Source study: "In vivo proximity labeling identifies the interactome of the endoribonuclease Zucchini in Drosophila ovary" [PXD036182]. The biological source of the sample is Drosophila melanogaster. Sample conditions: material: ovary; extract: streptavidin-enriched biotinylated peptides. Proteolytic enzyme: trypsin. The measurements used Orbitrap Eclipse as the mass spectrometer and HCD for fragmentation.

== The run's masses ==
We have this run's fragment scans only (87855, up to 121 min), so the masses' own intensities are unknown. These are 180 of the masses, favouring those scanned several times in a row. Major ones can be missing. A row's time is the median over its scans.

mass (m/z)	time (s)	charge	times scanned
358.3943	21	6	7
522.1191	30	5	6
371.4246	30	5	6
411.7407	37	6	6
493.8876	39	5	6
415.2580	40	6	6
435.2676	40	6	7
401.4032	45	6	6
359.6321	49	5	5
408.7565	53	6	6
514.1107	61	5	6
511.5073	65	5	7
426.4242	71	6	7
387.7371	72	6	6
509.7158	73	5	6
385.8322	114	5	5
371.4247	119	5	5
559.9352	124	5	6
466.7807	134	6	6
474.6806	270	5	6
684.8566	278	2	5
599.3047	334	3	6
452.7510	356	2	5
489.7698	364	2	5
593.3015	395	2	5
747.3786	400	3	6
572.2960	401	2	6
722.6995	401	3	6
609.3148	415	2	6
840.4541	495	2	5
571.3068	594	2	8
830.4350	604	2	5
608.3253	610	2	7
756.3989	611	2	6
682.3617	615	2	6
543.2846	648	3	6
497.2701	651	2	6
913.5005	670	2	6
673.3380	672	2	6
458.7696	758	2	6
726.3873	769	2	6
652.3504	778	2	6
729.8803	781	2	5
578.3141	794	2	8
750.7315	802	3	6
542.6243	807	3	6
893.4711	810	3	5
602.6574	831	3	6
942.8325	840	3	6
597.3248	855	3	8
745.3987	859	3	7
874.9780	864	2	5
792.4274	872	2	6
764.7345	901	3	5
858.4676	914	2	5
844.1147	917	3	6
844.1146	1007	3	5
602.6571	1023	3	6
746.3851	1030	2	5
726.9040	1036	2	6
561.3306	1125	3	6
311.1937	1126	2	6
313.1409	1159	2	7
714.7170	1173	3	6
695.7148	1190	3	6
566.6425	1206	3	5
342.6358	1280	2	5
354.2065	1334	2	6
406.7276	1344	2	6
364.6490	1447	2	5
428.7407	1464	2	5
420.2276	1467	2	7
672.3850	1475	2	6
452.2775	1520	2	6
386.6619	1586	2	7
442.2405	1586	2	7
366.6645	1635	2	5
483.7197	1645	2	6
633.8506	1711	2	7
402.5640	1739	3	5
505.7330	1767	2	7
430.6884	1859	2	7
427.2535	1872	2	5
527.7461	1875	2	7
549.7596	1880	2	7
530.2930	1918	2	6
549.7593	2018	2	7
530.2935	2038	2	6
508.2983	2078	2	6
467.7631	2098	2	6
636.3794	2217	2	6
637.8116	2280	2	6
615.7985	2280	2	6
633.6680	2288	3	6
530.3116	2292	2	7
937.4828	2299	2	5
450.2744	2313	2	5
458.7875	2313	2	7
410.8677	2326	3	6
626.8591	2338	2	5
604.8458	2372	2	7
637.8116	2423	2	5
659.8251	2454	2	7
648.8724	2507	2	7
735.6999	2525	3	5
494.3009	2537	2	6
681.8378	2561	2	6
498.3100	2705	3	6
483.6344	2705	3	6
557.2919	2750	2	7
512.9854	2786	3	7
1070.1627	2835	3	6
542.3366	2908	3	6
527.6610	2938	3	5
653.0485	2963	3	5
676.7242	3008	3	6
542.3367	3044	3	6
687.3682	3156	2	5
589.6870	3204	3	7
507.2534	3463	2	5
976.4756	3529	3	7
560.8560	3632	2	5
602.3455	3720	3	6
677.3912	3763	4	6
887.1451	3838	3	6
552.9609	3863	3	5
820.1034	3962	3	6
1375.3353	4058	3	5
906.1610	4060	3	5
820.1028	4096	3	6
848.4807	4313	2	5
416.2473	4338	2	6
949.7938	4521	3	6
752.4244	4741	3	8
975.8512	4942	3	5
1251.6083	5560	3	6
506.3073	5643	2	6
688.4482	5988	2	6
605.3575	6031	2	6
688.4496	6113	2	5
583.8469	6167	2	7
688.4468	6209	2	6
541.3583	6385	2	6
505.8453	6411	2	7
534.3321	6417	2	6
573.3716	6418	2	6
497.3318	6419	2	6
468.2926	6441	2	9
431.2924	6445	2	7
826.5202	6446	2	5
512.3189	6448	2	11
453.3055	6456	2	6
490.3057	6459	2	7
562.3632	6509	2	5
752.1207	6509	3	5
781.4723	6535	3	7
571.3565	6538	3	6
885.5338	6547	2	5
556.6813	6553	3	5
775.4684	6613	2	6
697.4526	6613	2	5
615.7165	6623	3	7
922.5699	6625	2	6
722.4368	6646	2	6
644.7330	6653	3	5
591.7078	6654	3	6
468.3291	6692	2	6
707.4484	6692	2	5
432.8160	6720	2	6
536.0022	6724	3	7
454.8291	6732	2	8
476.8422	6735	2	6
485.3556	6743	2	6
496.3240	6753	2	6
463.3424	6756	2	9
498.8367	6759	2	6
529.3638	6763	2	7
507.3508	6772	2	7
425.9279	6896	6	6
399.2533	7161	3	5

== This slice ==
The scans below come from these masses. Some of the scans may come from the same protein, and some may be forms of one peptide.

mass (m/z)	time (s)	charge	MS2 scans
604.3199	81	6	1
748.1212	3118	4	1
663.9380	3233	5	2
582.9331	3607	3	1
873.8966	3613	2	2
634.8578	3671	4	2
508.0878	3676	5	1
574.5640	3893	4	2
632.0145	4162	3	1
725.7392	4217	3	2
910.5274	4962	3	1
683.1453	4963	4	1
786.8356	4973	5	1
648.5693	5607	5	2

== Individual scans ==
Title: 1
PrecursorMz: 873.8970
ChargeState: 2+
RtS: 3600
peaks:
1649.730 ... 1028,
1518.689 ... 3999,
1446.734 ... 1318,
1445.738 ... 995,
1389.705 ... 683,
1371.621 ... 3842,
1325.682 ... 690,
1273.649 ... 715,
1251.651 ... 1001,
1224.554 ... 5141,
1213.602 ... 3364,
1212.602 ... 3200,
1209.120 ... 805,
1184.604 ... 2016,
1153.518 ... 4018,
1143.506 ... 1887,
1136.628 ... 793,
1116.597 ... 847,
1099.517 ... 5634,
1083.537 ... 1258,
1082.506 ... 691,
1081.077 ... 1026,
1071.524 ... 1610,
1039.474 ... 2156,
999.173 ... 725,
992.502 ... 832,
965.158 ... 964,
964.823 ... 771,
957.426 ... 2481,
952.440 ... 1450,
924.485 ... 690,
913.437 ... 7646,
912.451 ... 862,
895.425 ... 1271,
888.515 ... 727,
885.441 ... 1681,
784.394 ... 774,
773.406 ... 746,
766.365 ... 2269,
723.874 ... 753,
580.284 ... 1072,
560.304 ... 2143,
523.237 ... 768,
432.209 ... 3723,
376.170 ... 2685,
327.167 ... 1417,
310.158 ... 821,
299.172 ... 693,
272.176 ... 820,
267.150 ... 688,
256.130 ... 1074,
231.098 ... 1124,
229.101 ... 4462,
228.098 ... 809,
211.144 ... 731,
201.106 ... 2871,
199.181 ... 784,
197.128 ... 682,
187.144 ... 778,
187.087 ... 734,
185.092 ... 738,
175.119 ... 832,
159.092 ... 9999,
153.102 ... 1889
Assigned peaks: imm W = 159.092 | y1 = 175.119 | a2 = 201.106 | b2 = 229.101 | b3 = 376.170 | b4 = 523.237 | y4 = 580.284 | y5 = 766.365 | y6 = 952.440 | y7 = 1039.474 | y8 = 1153.518 | y9 = 1224.554 | y10 = 1371.621 | y11 = 1518.689 | y12 = 1649.730
Rank 1: PMFFANSWWNYQR
Probability: 99%
Other possibilities: none found

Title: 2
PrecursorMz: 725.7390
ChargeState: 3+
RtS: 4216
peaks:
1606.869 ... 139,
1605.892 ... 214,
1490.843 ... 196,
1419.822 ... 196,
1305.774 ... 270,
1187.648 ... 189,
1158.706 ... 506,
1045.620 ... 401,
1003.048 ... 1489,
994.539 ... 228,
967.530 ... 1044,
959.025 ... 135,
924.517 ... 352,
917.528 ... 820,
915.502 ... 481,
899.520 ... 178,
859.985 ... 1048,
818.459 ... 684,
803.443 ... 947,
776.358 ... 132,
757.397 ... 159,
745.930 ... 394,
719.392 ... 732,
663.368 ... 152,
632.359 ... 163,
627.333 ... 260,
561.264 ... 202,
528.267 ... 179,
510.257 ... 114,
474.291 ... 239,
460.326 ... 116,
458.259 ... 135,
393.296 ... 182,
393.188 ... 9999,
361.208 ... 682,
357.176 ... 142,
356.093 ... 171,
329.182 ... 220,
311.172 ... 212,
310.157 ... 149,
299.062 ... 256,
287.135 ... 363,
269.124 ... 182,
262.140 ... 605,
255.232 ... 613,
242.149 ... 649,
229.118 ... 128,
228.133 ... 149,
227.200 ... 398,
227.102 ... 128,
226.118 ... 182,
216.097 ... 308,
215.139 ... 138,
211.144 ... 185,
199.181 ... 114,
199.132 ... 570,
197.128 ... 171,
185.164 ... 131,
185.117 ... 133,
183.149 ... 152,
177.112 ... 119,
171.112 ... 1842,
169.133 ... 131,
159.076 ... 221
Assigned peaks: int AS = 159.076 | b2 = 171.112 | int SQ = 216.097 | int LD = 229.118 | b3 = 242.149 | y2 = 262.140 | int ASQ-18 = 269.124 | int ASQ = 287.135 | b4-18 = 311.172 | b4 = 329.182 | int QLD = 357.176 | y3 = 361.208 | y4 = 474.291 | y6 = 632.359 | y7 = 719.392 | y14^2 = 745.930 | y15^2 = 803.443 | y8 = 818.459 | y16^2 = 859.985 | y9-18 = 899.520 | y17-17^2 = 915.502 | y9 = 917.528 | y18-17^2 = 959.025 | y18^2 = 967.530 | y19-17^2 = 994.539 | y19^2 = 1003.048 | y10 = 1045.620 | y11 = 1158.706 | y12 = 1305.774 | y13 = 1419.822 | y14 = 1490.843 | y15 = 1605.892
Rank 1: AVASQLDANFLKVVSSAIVDK
Probability: 99%
Other possibilities: none found

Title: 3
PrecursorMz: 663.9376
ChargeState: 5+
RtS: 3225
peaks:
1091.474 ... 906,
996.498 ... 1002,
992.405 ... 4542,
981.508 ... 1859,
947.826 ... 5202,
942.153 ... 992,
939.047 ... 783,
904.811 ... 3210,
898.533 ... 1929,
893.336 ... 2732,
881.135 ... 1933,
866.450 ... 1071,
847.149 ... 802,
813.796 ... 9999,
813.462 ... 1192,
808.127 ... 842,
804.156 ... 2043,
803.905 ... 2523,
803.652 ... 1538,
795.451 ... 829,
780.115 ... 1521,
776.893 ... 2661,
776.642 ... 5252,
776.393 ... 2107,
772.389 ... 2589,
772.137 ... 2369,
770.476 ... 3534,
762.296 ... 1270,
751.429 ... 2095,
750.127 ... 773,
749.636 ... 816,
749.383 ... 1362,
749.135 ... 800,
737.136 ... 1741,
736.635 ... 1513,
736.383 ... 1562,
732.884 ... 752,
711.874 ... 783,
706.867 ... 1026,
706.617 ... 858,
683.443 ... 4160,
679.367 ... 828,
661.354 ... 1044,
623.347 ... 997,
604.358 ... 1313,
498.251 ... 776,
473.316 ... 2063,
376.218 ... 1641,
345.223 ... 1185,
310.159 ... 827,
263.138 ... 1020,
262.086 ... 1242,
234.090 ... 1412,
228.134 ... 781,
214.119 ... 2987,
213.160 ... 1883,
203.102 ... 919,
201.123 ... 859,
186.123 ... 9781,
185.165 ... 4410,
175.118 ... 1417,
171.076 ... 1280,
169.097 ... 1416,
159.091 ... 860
Assigned peaks: y1 = 175.118 | a2 = 186.123 | b2 = 214.119 | y3 = 345.223 | y6^2 = 376.218 | y4 = 473.316 | y8^2 = 498.251 | y5 = 604.358 | y6 = 751.429 | y7 = 866.450 | y22^3 = 881.135 | y23^3 = 904.811 | y24^3 = 947.826 | y25^3 = 981.508
Rank 1: NVC[+57.0215]TEAGLFAIRAEREYVIQEDFMKAVR
Probability: 90%
Other possibilities: none found

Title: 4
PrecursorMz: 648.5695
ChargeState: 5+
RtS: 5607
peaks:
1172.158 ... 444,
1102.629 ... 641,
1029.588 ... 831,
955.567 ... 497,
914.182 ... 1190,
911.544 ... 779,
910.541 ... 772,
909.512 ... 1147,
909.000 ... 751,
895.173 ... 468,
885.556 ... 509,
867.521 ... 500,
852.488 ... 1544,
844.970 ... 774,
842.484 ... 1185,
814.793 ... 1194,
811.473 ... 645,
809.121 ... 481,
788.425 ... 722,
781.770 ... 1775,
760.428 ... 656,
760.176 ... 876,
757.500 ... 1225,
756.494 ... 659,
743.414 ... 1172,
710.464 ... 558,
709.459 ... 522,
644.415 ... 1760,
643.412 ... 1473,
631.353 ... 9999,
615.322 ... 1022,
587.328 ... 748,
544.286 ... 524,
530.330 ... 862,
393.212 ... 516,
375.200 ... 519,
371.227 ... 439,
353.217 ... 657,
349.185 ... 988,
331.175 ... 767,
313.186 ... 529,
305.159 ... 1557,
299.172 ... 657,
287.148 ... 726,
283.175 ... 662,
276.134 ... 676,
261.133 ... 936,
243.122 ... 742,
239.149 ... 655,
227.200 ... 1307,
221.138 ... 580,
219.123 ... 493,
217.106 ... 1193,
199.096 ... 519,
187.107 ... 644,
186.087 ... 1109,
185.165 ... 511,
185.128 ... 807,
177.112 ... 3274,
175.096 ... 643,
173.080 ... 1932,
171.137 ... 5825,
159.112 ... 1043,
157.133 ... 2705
Assigned peaks: a2 = 157.133 | b2 = 185.128 | int GQI = 299.172 | b3 = 313.186 | y5 = 544.286 | y6 = 615.322 | y7 = 743.414 | y21^3 = 781.770 | y14^2 = 788.425 | y22^3 = 814.793 | y8 = 842.484 | y15^2 = 844.970 | y23^3 = 852.488 | y24^3 = 895.173 | y16^2 = 909.000 | y25^3 = 914.182 | y9 = 955.567 | y18^2 = 1029.588 | y10 = 1102.629 | y21^2 = 1172.158
Rank 1: ALQSVGQIVGEVLKQLTEDKFIVKATNGPR
Probability: 99%
Other possibilities: none found

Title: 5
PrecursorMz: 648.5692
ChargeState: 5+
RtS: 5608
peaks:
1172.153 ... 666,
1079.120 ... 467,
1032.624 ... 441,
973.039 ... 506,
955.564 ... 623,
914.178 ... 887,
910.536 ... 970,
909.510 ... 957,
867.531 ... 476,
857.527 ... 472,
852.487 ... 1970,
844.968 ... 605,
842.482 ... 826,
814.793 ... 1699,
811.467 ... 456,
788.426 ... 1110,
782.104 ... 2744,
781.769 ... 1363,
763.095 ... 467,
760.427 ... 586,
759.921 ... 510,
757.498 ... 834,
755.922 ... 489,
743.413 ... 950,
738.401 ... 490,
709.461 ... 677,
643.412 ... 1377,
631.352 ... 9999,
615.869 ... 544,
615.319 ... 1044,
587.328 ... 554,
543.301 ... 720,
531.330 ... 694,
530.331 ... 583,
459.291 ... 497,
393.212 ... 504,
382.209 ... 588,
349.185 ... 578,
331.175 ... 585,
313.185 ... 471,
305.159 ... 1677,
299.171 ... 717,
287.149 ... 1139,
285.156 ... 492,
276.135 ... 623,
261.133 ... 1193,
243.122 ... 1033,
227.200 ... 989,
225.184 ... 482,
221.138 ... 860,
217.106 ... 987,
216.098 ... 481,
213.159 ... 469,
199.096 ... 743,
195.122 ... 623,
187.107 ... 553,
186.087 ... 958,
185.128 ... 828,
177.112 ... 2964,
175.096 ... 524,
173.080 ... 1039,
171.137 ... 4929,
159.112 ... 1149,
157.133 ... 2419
Same precursor as scan 4 and at about the same time. Shared peaks include that scan's y9, y14^2, y15^2, y21^2, y21^3, y22^3, y23^3 and y25^3.
Assigned peaks: a2 = 157.133 | b2 = 185.128 | int VGQ = 285.156 | int GQI = 299.171 | b3 = 313.185 | b4-18 = 382.209 | y10-17^2 = 543.301 | y6 = 615.319 | y11^2 = 615.869 | y7 = 743.413 | y21^3 = 781.769 | y21^3+i = 782.104 | y14^2 = 788.426 | y22^3 = 814.793 | y8 = 842.482 | y15^2 = 844.968 | y23^3 = 852.487 | y25^3 = 914.178 | y9 = 955.564 | y17^2 = 973.039 | y19^2 = 1079.120 | y21^2 = 1172.153
Rank 1: ALQSVGQIVGEVLKQLTEDKFIVKATNGPR
Probability: 99%
Other possibilities: none found

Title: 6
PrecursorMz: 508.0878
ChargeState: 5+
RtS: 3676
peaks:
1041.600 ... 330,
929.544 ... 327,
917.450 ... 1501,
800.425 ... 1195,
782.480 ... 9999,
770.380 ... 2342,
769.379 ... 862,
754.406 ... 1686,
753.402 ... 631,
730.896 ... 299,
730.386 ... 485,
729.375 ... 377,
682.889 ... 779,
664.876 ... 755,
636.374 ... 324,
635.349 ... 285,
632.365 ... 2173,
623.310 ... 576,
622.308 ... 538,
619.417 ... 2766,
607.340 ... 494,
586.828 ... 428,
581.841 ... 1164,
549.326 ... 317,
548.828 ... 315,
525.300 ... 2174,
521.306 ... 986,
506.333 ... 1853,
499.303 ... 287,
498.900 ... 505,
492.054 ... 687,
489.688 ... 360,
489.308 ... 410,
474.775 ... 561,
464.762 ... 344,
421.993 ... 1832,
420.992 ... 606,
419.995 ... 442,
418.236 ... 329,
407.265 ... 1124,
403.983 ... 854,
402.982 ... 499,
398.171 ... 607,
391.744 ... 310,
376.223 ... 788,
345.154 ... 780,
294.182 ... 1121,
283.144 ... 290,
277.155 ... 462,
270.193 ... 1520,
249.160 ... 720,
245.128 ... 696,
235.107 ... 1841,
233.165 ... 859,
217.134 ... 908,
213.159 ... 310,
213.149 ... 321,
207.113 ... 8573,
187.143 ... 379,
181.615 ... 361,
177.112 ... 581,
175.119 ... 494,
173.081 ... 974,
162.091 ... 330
Assigned peaks: y1 = 175.119 | y6^2 = 418.236 | y7^2 = 474.775 | b10^2 = 521.306 | y8^2 = 525.300 | y9^2 = 581.841 | b11^2 = 586.828 | y10^2 = 632.365 | y11^2 = 682.889 | b10 = 1041.600
Rank 1: LKSGTRVALDMTTLTIMRYLPR
Probability: 90%
Other possibilities: none found
Apparently also in the isolation window: SFYIVLFK, charge 2, m/z 508.79; its peaks: b2 = 235.107 | y2 = 294.182 | b3 = 398.171 | y3 = 407.265 | y4 = 506.333 | y5 = 619.417 | y6 = 782.480 | y7 = 929.544

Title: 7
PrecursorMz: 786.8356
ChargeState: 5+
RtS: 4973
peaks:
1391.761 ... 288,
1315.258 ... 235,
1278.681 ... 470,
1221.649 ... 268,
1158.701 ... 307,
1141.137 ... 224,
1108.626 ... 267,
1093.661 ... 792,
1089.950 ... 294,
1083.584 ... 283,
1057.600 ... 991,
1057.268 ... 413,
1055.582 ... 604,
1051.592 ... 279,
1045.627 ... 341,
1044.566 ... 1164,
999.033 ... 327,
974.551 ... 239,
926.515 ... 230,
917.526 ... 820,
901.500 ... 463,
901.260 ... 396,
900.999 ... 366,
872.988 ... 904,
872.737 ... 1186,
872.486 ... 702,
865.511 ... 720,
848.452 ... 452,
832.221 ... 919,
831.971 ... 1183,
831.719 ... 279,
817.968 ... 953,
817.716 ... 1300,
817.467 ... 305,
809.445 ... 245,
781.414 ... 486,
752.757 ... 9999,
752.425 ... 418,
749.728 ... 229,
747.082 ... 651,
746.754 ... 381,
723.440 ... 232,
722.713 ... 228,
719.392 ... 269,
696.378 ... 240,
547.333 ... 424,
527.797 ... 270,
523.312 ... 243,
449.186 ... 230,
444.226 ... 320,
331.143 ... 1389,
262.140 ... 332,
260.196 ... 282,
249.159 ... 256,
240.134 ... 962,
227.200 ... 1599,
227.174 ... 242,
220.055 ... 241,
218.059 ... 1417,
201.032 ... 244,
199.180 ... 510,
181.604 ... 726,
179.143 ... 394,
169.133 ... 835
Compared with scan 2, this peptide measures about 1754.95 Da heavier. Recurring here: that scan's y2, y7, y9, y10 and y11.
Assigned peaks: b2 = 218.059 | y2 = 262.140 | b3 = 331.143 | b4 = 444.226 | y10^2 = 523.312 | y7 = 719.392 | y9 = 917.526 | y10 = 1045.627 | y31^3 = 1057.268 | y31^3+i = 1057.600 | y33^3 = 1108.626 | y11 = 1158.701
Rank 1: GC[+57.0215]LLYGPPGTGKTLLARAVASQLDANFLKVVSSAIVDK
Probability: 90%
Other possibilities: none found

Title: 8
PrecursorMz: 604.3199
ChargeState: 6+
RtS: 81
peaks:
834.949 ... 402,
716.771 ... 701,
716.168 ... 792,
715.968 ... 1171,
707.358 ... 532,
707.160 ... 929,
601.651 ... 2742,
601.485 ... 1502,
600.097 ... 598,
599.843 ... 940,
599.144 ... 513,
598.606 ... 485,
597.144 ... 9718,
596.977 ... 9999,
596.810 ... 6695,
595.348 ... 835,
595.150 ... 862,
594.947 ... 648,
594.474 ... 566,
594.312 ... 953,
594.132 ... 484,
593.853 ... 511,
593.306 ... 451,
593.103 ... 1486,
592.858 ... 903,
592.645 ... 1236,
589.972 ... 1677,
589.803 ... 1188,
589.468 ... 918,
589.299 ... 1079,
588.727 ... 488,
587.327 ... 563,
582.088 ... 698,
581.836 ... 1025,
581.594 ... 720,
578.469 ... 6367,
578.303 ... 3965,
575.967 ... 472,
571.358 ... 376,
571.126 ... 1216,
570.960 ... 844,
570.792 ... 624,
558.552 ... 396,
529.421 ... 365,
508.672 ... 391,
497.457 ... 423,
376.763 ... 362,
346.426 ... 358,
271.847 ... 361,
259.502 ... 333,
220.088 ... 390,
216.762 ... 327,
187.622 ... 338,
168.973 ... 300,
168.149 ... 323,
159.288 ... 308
Assigned peaks: no ion series assigned
Rank 1: no reliable match

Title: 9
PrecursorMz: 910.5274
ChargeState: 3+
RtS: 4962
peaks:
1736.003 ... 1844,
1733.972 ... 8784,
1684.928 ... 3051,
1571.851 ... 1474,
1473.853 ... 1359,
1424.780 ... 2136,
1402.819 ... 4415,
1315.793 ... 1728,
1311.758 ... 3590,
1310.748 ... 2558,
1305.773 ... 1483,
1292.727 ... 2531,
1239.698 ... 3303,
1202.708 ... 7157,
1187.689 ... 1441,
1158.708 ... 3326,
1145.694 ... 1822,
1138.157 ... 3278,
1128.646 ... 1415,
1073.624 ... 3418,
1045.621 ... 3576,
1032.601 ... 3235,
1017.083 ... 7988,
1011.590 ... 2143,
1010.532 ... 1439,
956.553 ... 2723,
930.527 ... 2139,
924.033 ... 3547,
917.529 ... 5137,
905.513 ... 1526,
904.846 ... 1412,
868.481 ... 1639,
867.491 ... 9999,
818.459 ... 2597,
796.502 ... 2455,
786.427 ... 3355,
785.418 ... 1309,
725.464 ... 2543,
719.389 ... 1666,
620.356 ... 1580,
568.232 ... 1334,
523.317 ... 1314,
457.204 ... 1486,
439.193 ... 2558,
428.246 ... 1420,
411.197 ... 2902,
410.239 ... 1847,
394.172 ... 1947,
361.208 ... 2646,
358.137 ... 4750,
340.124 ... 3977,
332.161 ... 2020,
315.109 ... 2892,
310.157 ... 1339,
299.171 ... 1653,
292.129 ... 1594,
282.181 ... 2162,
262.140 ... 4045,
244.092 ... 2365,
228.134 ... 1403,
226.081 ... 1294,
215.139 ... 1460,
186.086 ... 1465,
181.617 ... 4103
Relative to scan 2, this peptide measures about 554.37 Da heavier. Recurring here: scan 2's y2, y3, y7, y8, y9, y10, y11 and y12. Moved by the same mass: scan 2's b2 to 725.464 (b7 here), b3 to 796.502 (b8 here).
Assigned peaks: b2 = 215.139 | y2 = 262.140 | y3 = 361.208 | y10^2 = 523.317 | b12^2 = 620.356 | y7 = 719.389 | b7 = 725.464 | b15^2 = 786.427 | b8 = 796.502 | y8 = 818.459 | p-17^3 = 904.846 | y9 = 917.529 | b18^2 = 956.553 | b10 = 1011.590 | y10 = 1045.621 | b22^2 = 1128.646 | y11 = 1158.708 | b12 = 1239.698 | b13-18 = 1292.727 | y12 = 1305.773 | b13 = 1310.748 | b13+i = 1311.758 | b14 = 1424.780 | b15 = 1571.851 | b16 = 1684.928
Rank 1: TLLARAVASQLDANFLKVVSSAIVDK
Probability: 99%
Other possibilities: none found
Apparently also in the isolation window: ENNVQISVLPYASIGIEISKIVSTR, charge 3, m/z 910.84; its peaks: b2 = 244.092 | b3 = 358.137 | b4 = 457.204 | y9 = 1032.601 | y10 = 1145.694 | y11 = 1202.708 | y12 = 1315.793 | y13 = 1402.819 | y14 = 1473.853 | y16 = 1733.972

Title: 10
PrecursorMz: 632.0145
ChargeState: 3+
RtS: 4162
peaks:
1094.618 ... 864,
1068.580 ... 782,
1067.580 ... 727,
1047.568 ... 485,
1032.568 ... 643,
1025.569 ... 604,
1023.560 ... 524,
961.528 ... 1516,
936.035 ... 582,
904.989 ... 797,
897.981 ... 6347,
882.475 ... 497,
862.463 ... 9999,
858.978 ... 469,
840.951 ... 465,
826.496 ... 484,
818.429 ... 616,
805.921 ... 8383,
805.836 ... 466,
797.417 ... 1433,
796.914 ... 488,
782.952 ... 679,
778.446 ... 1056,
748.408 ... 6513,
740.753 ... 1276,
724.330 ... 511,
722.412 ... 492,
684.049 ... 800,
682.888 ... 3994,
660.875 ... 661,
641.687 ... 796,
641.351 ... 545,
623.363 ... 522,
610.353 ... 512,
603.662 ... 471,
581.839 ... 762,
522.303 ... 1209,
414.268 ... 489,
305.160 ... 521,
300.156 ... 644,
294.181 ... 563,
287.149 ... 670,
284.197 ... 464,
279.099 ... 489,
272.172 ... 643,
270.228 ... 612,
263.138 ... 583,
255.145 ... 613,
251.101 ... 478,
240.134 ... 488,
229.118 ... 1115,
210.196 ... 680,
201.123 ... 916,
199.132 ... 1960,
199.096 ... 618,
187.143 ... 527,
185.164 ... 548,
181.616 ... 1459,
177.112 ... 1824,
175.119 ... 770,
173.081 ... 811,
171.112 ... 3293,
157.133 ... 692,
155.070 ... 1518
Compared with scan 6, the neutral mass is about 642.38 Da lighter. Recurring here: that scan's y1, y9^2 and y11^2.
Assigned peaks: b2 = 171.112 | y1 = 175.119 | int LD-28 = 201.123 | int LD = 229.118 | y2-17 = 255.145 | y2 = 272.172 | b3 = 284.197 | int ALD = 300.156 | y9^2 = 581.839 | y10-18^2 = 623.363 | y11^2 = 682.888 | y12^2 = 748.408 | y13-18^2 = 796.914 | y13^2 = 805.921 | y6-17 = 818.429 | y14^2 = 862.463 | y15^2 = 897.981 | y8-17 = 1032.568
Rank 1: VALDMTTLTIMRYLPR
Probability: 99%
Other possibilities: none found

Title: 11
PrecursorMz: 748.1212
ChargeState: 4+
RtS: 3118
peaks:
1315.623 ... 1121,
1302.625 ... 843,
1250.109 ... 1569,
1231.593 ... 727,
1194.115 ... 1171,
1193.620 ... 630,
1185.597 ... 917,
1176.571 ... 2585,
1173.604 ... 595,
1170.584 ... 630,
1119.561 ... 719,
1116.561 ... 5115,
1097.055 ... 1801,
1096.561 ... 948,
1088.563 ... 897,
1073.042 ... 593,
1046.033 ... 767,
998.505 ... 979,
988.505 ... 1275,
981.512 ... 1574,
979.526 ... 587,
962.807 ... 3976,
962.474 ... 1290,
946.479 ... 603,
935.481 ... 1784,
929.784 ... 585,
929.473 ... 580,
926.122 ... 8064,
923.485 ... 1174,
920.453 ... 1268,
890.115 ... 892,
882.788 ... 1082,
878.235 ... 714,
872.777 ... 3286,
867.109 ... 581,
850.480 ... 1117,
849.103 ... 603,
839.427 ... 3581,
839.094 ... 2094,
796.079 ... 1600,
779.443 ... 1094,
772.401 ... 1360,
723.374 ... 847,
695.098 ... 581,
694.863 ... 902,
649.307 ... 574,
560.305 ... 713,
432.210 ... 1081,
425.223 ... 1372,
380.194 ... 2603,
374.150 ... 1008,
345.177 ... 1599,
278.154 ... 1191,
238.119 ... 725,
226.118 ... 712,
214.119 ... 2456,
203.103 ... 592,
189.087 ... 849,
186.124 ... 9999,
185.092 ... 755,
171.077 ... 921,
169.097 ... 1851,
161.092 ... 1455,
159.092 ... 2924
Against scan 3, the neutral mass is about 326.20 Da lighter. Shared peaks include scan 3's b2. Moved by the same mass, divided by the ion's charge: that scan's y5 to 278.154 (y2 here), y6 to 425.223 (y3 here), y22^3 to 772.401 (y19^3 here), y23^3 to 796.079 (y20^3 here), y24^3 to 839.094 (y21^3 here).
Assigned peaks: a2 = 186.124 | b2 = 214.119 | y2 = 278.154 | b3 = 374.150 | y3 = 425.223 | y19^3 = 772.401 | y20^3 = 796.079 | y21^3 = 839.094 | y21^3+i = 839.427 | y22^3 = 872.777 | y23^3 = 926.122 | y17^2 = 1073.042 | b19^2 = 1097.055 | b11 = 1176.571 | y20^2 = 1193.620 | y20^2+i = 1194.115
Rank 1: NVC[+57.0215]TEAGLFAIRAEREYVIQEDFMK
Probability: 80%
Other possibilities: none found

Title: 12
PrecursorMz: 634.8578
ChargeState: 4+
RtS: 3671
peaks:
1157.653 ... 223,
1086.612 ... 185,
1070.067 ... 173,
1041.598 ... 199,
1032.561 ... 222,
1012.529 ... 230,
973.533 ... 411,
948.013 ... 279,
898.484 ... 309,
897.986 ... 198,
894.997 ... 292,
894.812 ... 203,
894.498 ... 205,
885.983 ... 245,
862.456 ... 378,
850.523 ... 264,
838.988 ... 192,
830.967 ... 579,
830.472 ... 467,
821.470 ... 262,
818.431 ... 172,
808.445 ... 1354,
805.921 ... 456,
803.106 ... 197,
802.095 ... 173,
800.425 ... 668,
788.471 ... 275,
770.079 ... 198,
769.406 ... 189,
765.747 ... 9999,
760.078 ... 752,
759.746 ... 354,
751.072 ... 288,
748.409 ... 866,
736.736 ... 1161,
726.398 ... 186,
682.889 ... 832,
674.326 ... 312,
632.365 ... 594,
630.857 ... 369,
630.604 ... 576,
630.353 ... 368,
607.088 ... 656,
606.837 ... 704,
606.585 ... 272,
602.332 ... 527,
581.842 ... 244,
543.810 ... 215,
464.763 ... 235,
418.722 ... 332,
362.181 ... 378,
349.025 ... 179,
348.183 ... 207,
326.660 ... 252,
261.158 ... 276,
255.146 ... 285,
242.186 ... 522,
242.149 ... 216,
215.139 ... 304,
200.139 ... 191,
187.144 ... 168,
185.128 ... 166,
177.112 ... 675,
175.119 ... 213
The same neutral mass as scan 6, at another charge and at about the same time. The peaks in common include that scan's b10, y1, y9^2, y10^2 and y11^2.
Assigned peaks: y1 = 175.119 | int AL = 185.128 | int TL-28 = 187.144 | int TL = 215.139 | b2 = 242.186 | y2-17 = 255.146 | y9^2 = 581.842 | y21^4 = 606.585 | y21^4+i = 606.837 | y21^4+2i = 607.088 | p-18^4 = 630.353 | p-17^4 = 630.604 | p-17^4+i = 630.857 | y10^2 = 632.365 | y11^2 = 682.889 | y19^3 = 736.736 | y12^2 = 748.409 | y20^3 = 765.747 | y13^2 = 805.921 | y21^3 = 808.445 | y6-17 = 818.431 | y14^2 = 862.456 | y15^2 = 897.986 | y15^2+i = 898.484 | y8-17 = 1032.561 | b10 = 1041.598
Rank 1: LKSGTRVALDMTTLTIMRYLPR
Probability: 99%
Other possibilities: none found

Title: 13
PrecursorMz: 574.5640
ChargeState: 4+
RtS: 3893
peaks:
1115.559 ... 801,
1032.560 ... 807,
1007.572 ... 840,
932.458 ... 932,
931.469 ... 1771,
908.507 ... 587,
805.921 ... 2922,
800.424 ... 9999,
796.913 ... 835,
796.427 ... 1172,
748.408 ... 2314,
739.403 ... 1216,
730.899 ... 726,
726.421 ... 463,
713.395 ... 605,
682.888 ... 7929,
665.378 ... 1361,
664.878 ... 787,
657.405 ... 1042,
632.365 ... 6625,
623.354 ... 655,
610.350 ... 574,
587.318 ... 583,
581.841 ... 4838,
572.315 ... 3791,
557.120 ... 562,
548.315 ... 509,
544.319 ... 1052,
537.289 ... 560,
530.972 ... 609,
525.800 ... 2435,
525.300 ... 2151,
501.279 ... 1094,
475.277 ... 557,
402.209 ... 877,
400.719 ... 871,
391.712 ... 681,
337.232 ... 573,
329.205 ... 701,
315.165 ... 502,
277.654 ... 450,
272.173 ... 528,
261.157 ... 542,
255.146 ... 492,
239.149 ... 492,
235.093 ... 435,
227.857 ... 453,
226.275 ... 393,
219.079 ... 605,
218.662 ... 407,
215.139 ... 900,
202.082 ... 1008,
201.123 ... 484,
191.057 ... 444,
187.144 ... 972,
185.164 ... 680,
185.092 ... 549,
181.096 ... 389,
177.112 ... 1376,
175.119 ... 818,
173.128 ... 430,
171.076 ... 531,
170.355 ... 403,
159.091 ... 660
Against scan 12, this peptide measures about 241.18 Da lighter. Recurring here: that scan's y1, y9^2, y10^2, y11^2, y12^2 and y13^2. Shifted by that mass: that scan's b10 to 800.424 (b8 here).
Assigned peaks: y1 = 175.119 | int TL-28 = 187.144 | int TL = 215.139 | y2-17 = 255.146 | y2 = 272.173 | b6-18^2 = 277.654 | b8-18^2 = 391.712 | b8^2 = 400.719 | b4 = 402.209 | b5 = 501.279 | y8^2 = 525.300 | y8^2+i = 525.800 | a6 = 544.319 | y4 = 548.315 | b6 = 572.315 | y9^2 = 581.841 | y10-18^2 = 623.354 | y10^2 = 632.365 | y11^2 = 682.888 | b14^2 = 730.899 | y12-18^2 = 739.403 | y12^2 = 748.408 | y13-18^2 = 796.913 | b8 = 800.424 | y13^2 = 805.921 | b9 = 931.469 | y8-17 = 1032.560 | b11-18 = 1115.559
Rank 1: SGTRVALDMTTLTIMRYLPR
Probability: 99%
Other possibilities: none found

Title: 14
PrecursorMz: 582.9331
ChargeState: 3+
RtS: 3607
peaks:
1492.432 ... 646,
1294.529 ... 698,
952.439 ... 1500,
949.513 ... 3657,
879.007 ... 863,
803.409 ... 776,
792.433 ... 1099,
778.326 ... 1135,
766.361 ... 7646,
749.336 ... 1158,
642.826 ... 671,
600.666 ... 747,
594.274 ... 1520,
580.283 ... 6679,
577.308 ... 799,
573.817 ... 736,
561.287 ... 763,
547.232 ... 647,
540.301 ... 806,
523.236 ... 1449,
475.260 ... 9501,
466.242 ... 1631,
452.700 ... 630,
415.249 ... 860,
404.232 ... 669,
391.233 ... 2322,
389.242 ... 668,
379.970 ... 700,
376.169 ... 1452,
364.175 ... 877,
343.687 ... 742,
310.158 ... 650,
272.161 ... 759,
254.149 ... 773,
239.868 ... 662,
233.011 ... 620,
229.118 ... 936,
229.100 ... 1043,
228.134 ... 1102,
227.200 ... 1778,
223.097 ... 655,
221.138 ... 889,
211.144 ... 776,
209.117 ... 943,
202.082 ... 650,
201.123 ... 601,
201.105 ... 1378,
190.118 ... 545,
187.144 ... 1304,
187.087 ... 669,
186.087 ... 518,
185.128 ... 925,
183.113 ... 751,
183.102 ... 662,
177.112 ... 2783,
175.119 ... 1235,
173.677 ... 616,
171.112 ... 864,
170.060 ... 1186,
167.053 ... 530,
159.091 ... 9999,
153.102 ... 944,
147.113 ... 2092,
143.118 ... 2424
Same neutral mass as scan 1, in a different charge state and at about the same time. Recurring here: that scan's b2, b3, b4, y1, y4, y5 and y6.
Assigned peaks: imm W = 159.091 | y1 = 175.119 | a2 = 201.105 | b2 = 229.100 | b3 = 376.169 | y3 = 466.242 | b4 = 523.236 | y4 = 580.283 | b5 = 594.274 | y5-17 = 749.336 | y5 = 766.361 | b7-17 = 778.326 | y6 = 952.439
Rank 1: PMFFANSWWNYQR
Probability: 99%
Other possibilities: none found

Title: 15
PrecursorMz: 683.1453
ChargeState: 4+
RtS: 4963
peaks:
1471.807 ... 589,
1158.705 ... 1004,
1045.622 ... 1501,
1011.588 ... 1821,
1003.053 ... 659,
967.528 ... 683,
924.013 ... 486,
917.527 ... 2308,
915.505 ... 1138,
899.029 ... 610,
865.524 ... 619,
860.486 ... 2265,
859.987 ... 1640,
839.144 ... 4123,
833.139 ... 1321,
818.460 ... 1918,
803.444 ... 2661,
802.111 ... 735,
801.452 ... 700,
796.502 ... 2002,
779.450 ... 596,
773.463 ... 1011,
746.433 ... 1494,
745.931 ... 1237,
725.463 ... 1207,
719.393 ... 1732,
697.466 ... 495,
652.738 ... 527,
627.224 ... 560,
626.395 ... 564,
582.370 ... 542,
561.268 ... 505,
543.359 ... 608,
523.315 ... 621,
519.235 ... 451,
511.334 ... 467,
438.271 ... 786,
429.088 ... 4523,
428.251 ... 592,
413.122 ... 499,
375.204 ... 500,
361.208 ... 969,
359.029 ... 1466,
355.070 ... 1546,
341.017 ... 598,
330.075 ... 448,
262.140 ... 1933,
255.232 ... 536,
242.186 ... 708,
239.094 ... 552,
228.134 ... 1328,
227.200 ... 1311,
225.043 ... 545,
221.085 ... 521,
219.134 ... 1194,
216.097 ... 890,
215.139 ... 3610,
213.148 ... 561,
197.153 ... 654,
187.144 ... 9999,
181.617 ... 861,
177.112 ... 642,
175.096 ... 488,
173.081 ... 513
The same neutral mass as scan 9, in a different charge state and at about the same time. The peaks in common include scan 9's y2, y3, y7, y8, y9, y10, y10^2 and y11.
Assigned peaks: a2 = 187.144 | b2 = 215.139 | int SQ = 216.097 | int LK = 242.186 | y2 = 262.140 | y3 = 361.208 | int NFL = 375.204 | y10^2 = 523.315 | b6 = 626.395 | a7 = 697.466 | y7 = 719.393 | b7 = 725.463 | y14^2 = 745.931 | y14^2+i = 746.433 | b8 = 796.502 | y23^3 = 801.452 | y15^2 = 803.444 | y8 = 818.460 | y24^3 = 839.144 | y16^2 = 859.987 | y16^2+i = 860.486 | b9-18 = 865.524 | y17-17^2 = 915.505 | y9 = 917.527 | y17^2 = 924.013 | y18^2 = 967.528 | y19^2 = 1003.053 | b10 = 1011.588 | y10 = 1045.622 | y11 = 1158.705
Rank 1: TLLARAVASQLDANFLKVVSSAIVDK
Probability: 99%
Other possibilities: none found

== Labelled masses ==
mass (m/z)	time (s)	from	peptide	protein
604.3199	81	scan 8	unknown	-
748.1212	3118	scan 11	NVC[+57.0215]TEAGLFAIRAEREYVIQEDFMK (uncertain)	Rpt4-RA, if the peptide is right
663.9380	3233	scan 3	NVC[+57.0215]TEAGLFAIRAEREYVIQEDFMKAVR	Rpt4-RA
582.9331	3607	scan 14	PMFFANSWWNYQR	Ppn
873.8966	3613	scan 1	PMFFANSWWNYQR	Ppn
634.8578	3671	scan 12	LKSGTRVALDMTTLTIMRYLPR	Rpt4-RA
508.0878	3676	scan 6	LKSGTRVALDMTTLTIMRYLPR	Rpt4-RA
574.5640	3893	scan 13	SGTRVALDMTTLTIMRYLPR	Rpt4-RA
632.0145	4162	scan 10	VALDMTTLTIMRYLPR	Rpt4-RA
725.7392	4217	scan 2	AVASQLDANFLKVVSSAIVDK	Rpt4-RA
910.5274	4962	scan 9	TLLARAVASQLDANFLKVVSSAIVDK	Rpt4-RA
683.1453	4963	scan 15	TLLARAVASQLDANFLKVVSSAIVDK	Rpt4-RA
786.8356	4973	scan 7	GC[+57.0215]LLYGPPGTGKTLLARAVASQLDANFLKVVSSAIVDK	Rpt4-RA
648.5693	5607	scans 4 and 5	ALQSVGQIVGEVLKQLTEDKFIVKATNGPR	Rpt4-RA

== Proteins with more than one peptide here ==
- Scans 2, 3, 4, 5, 6, 7, 9, 10, 12, 13 and 15: 8 peptides of LP16188p (Rpt4-RA, C1C3F8). These scans cover residues 66-95, 109-130, 186-223 and 362-389 of its 406 residues. Scan 11 may belong here too.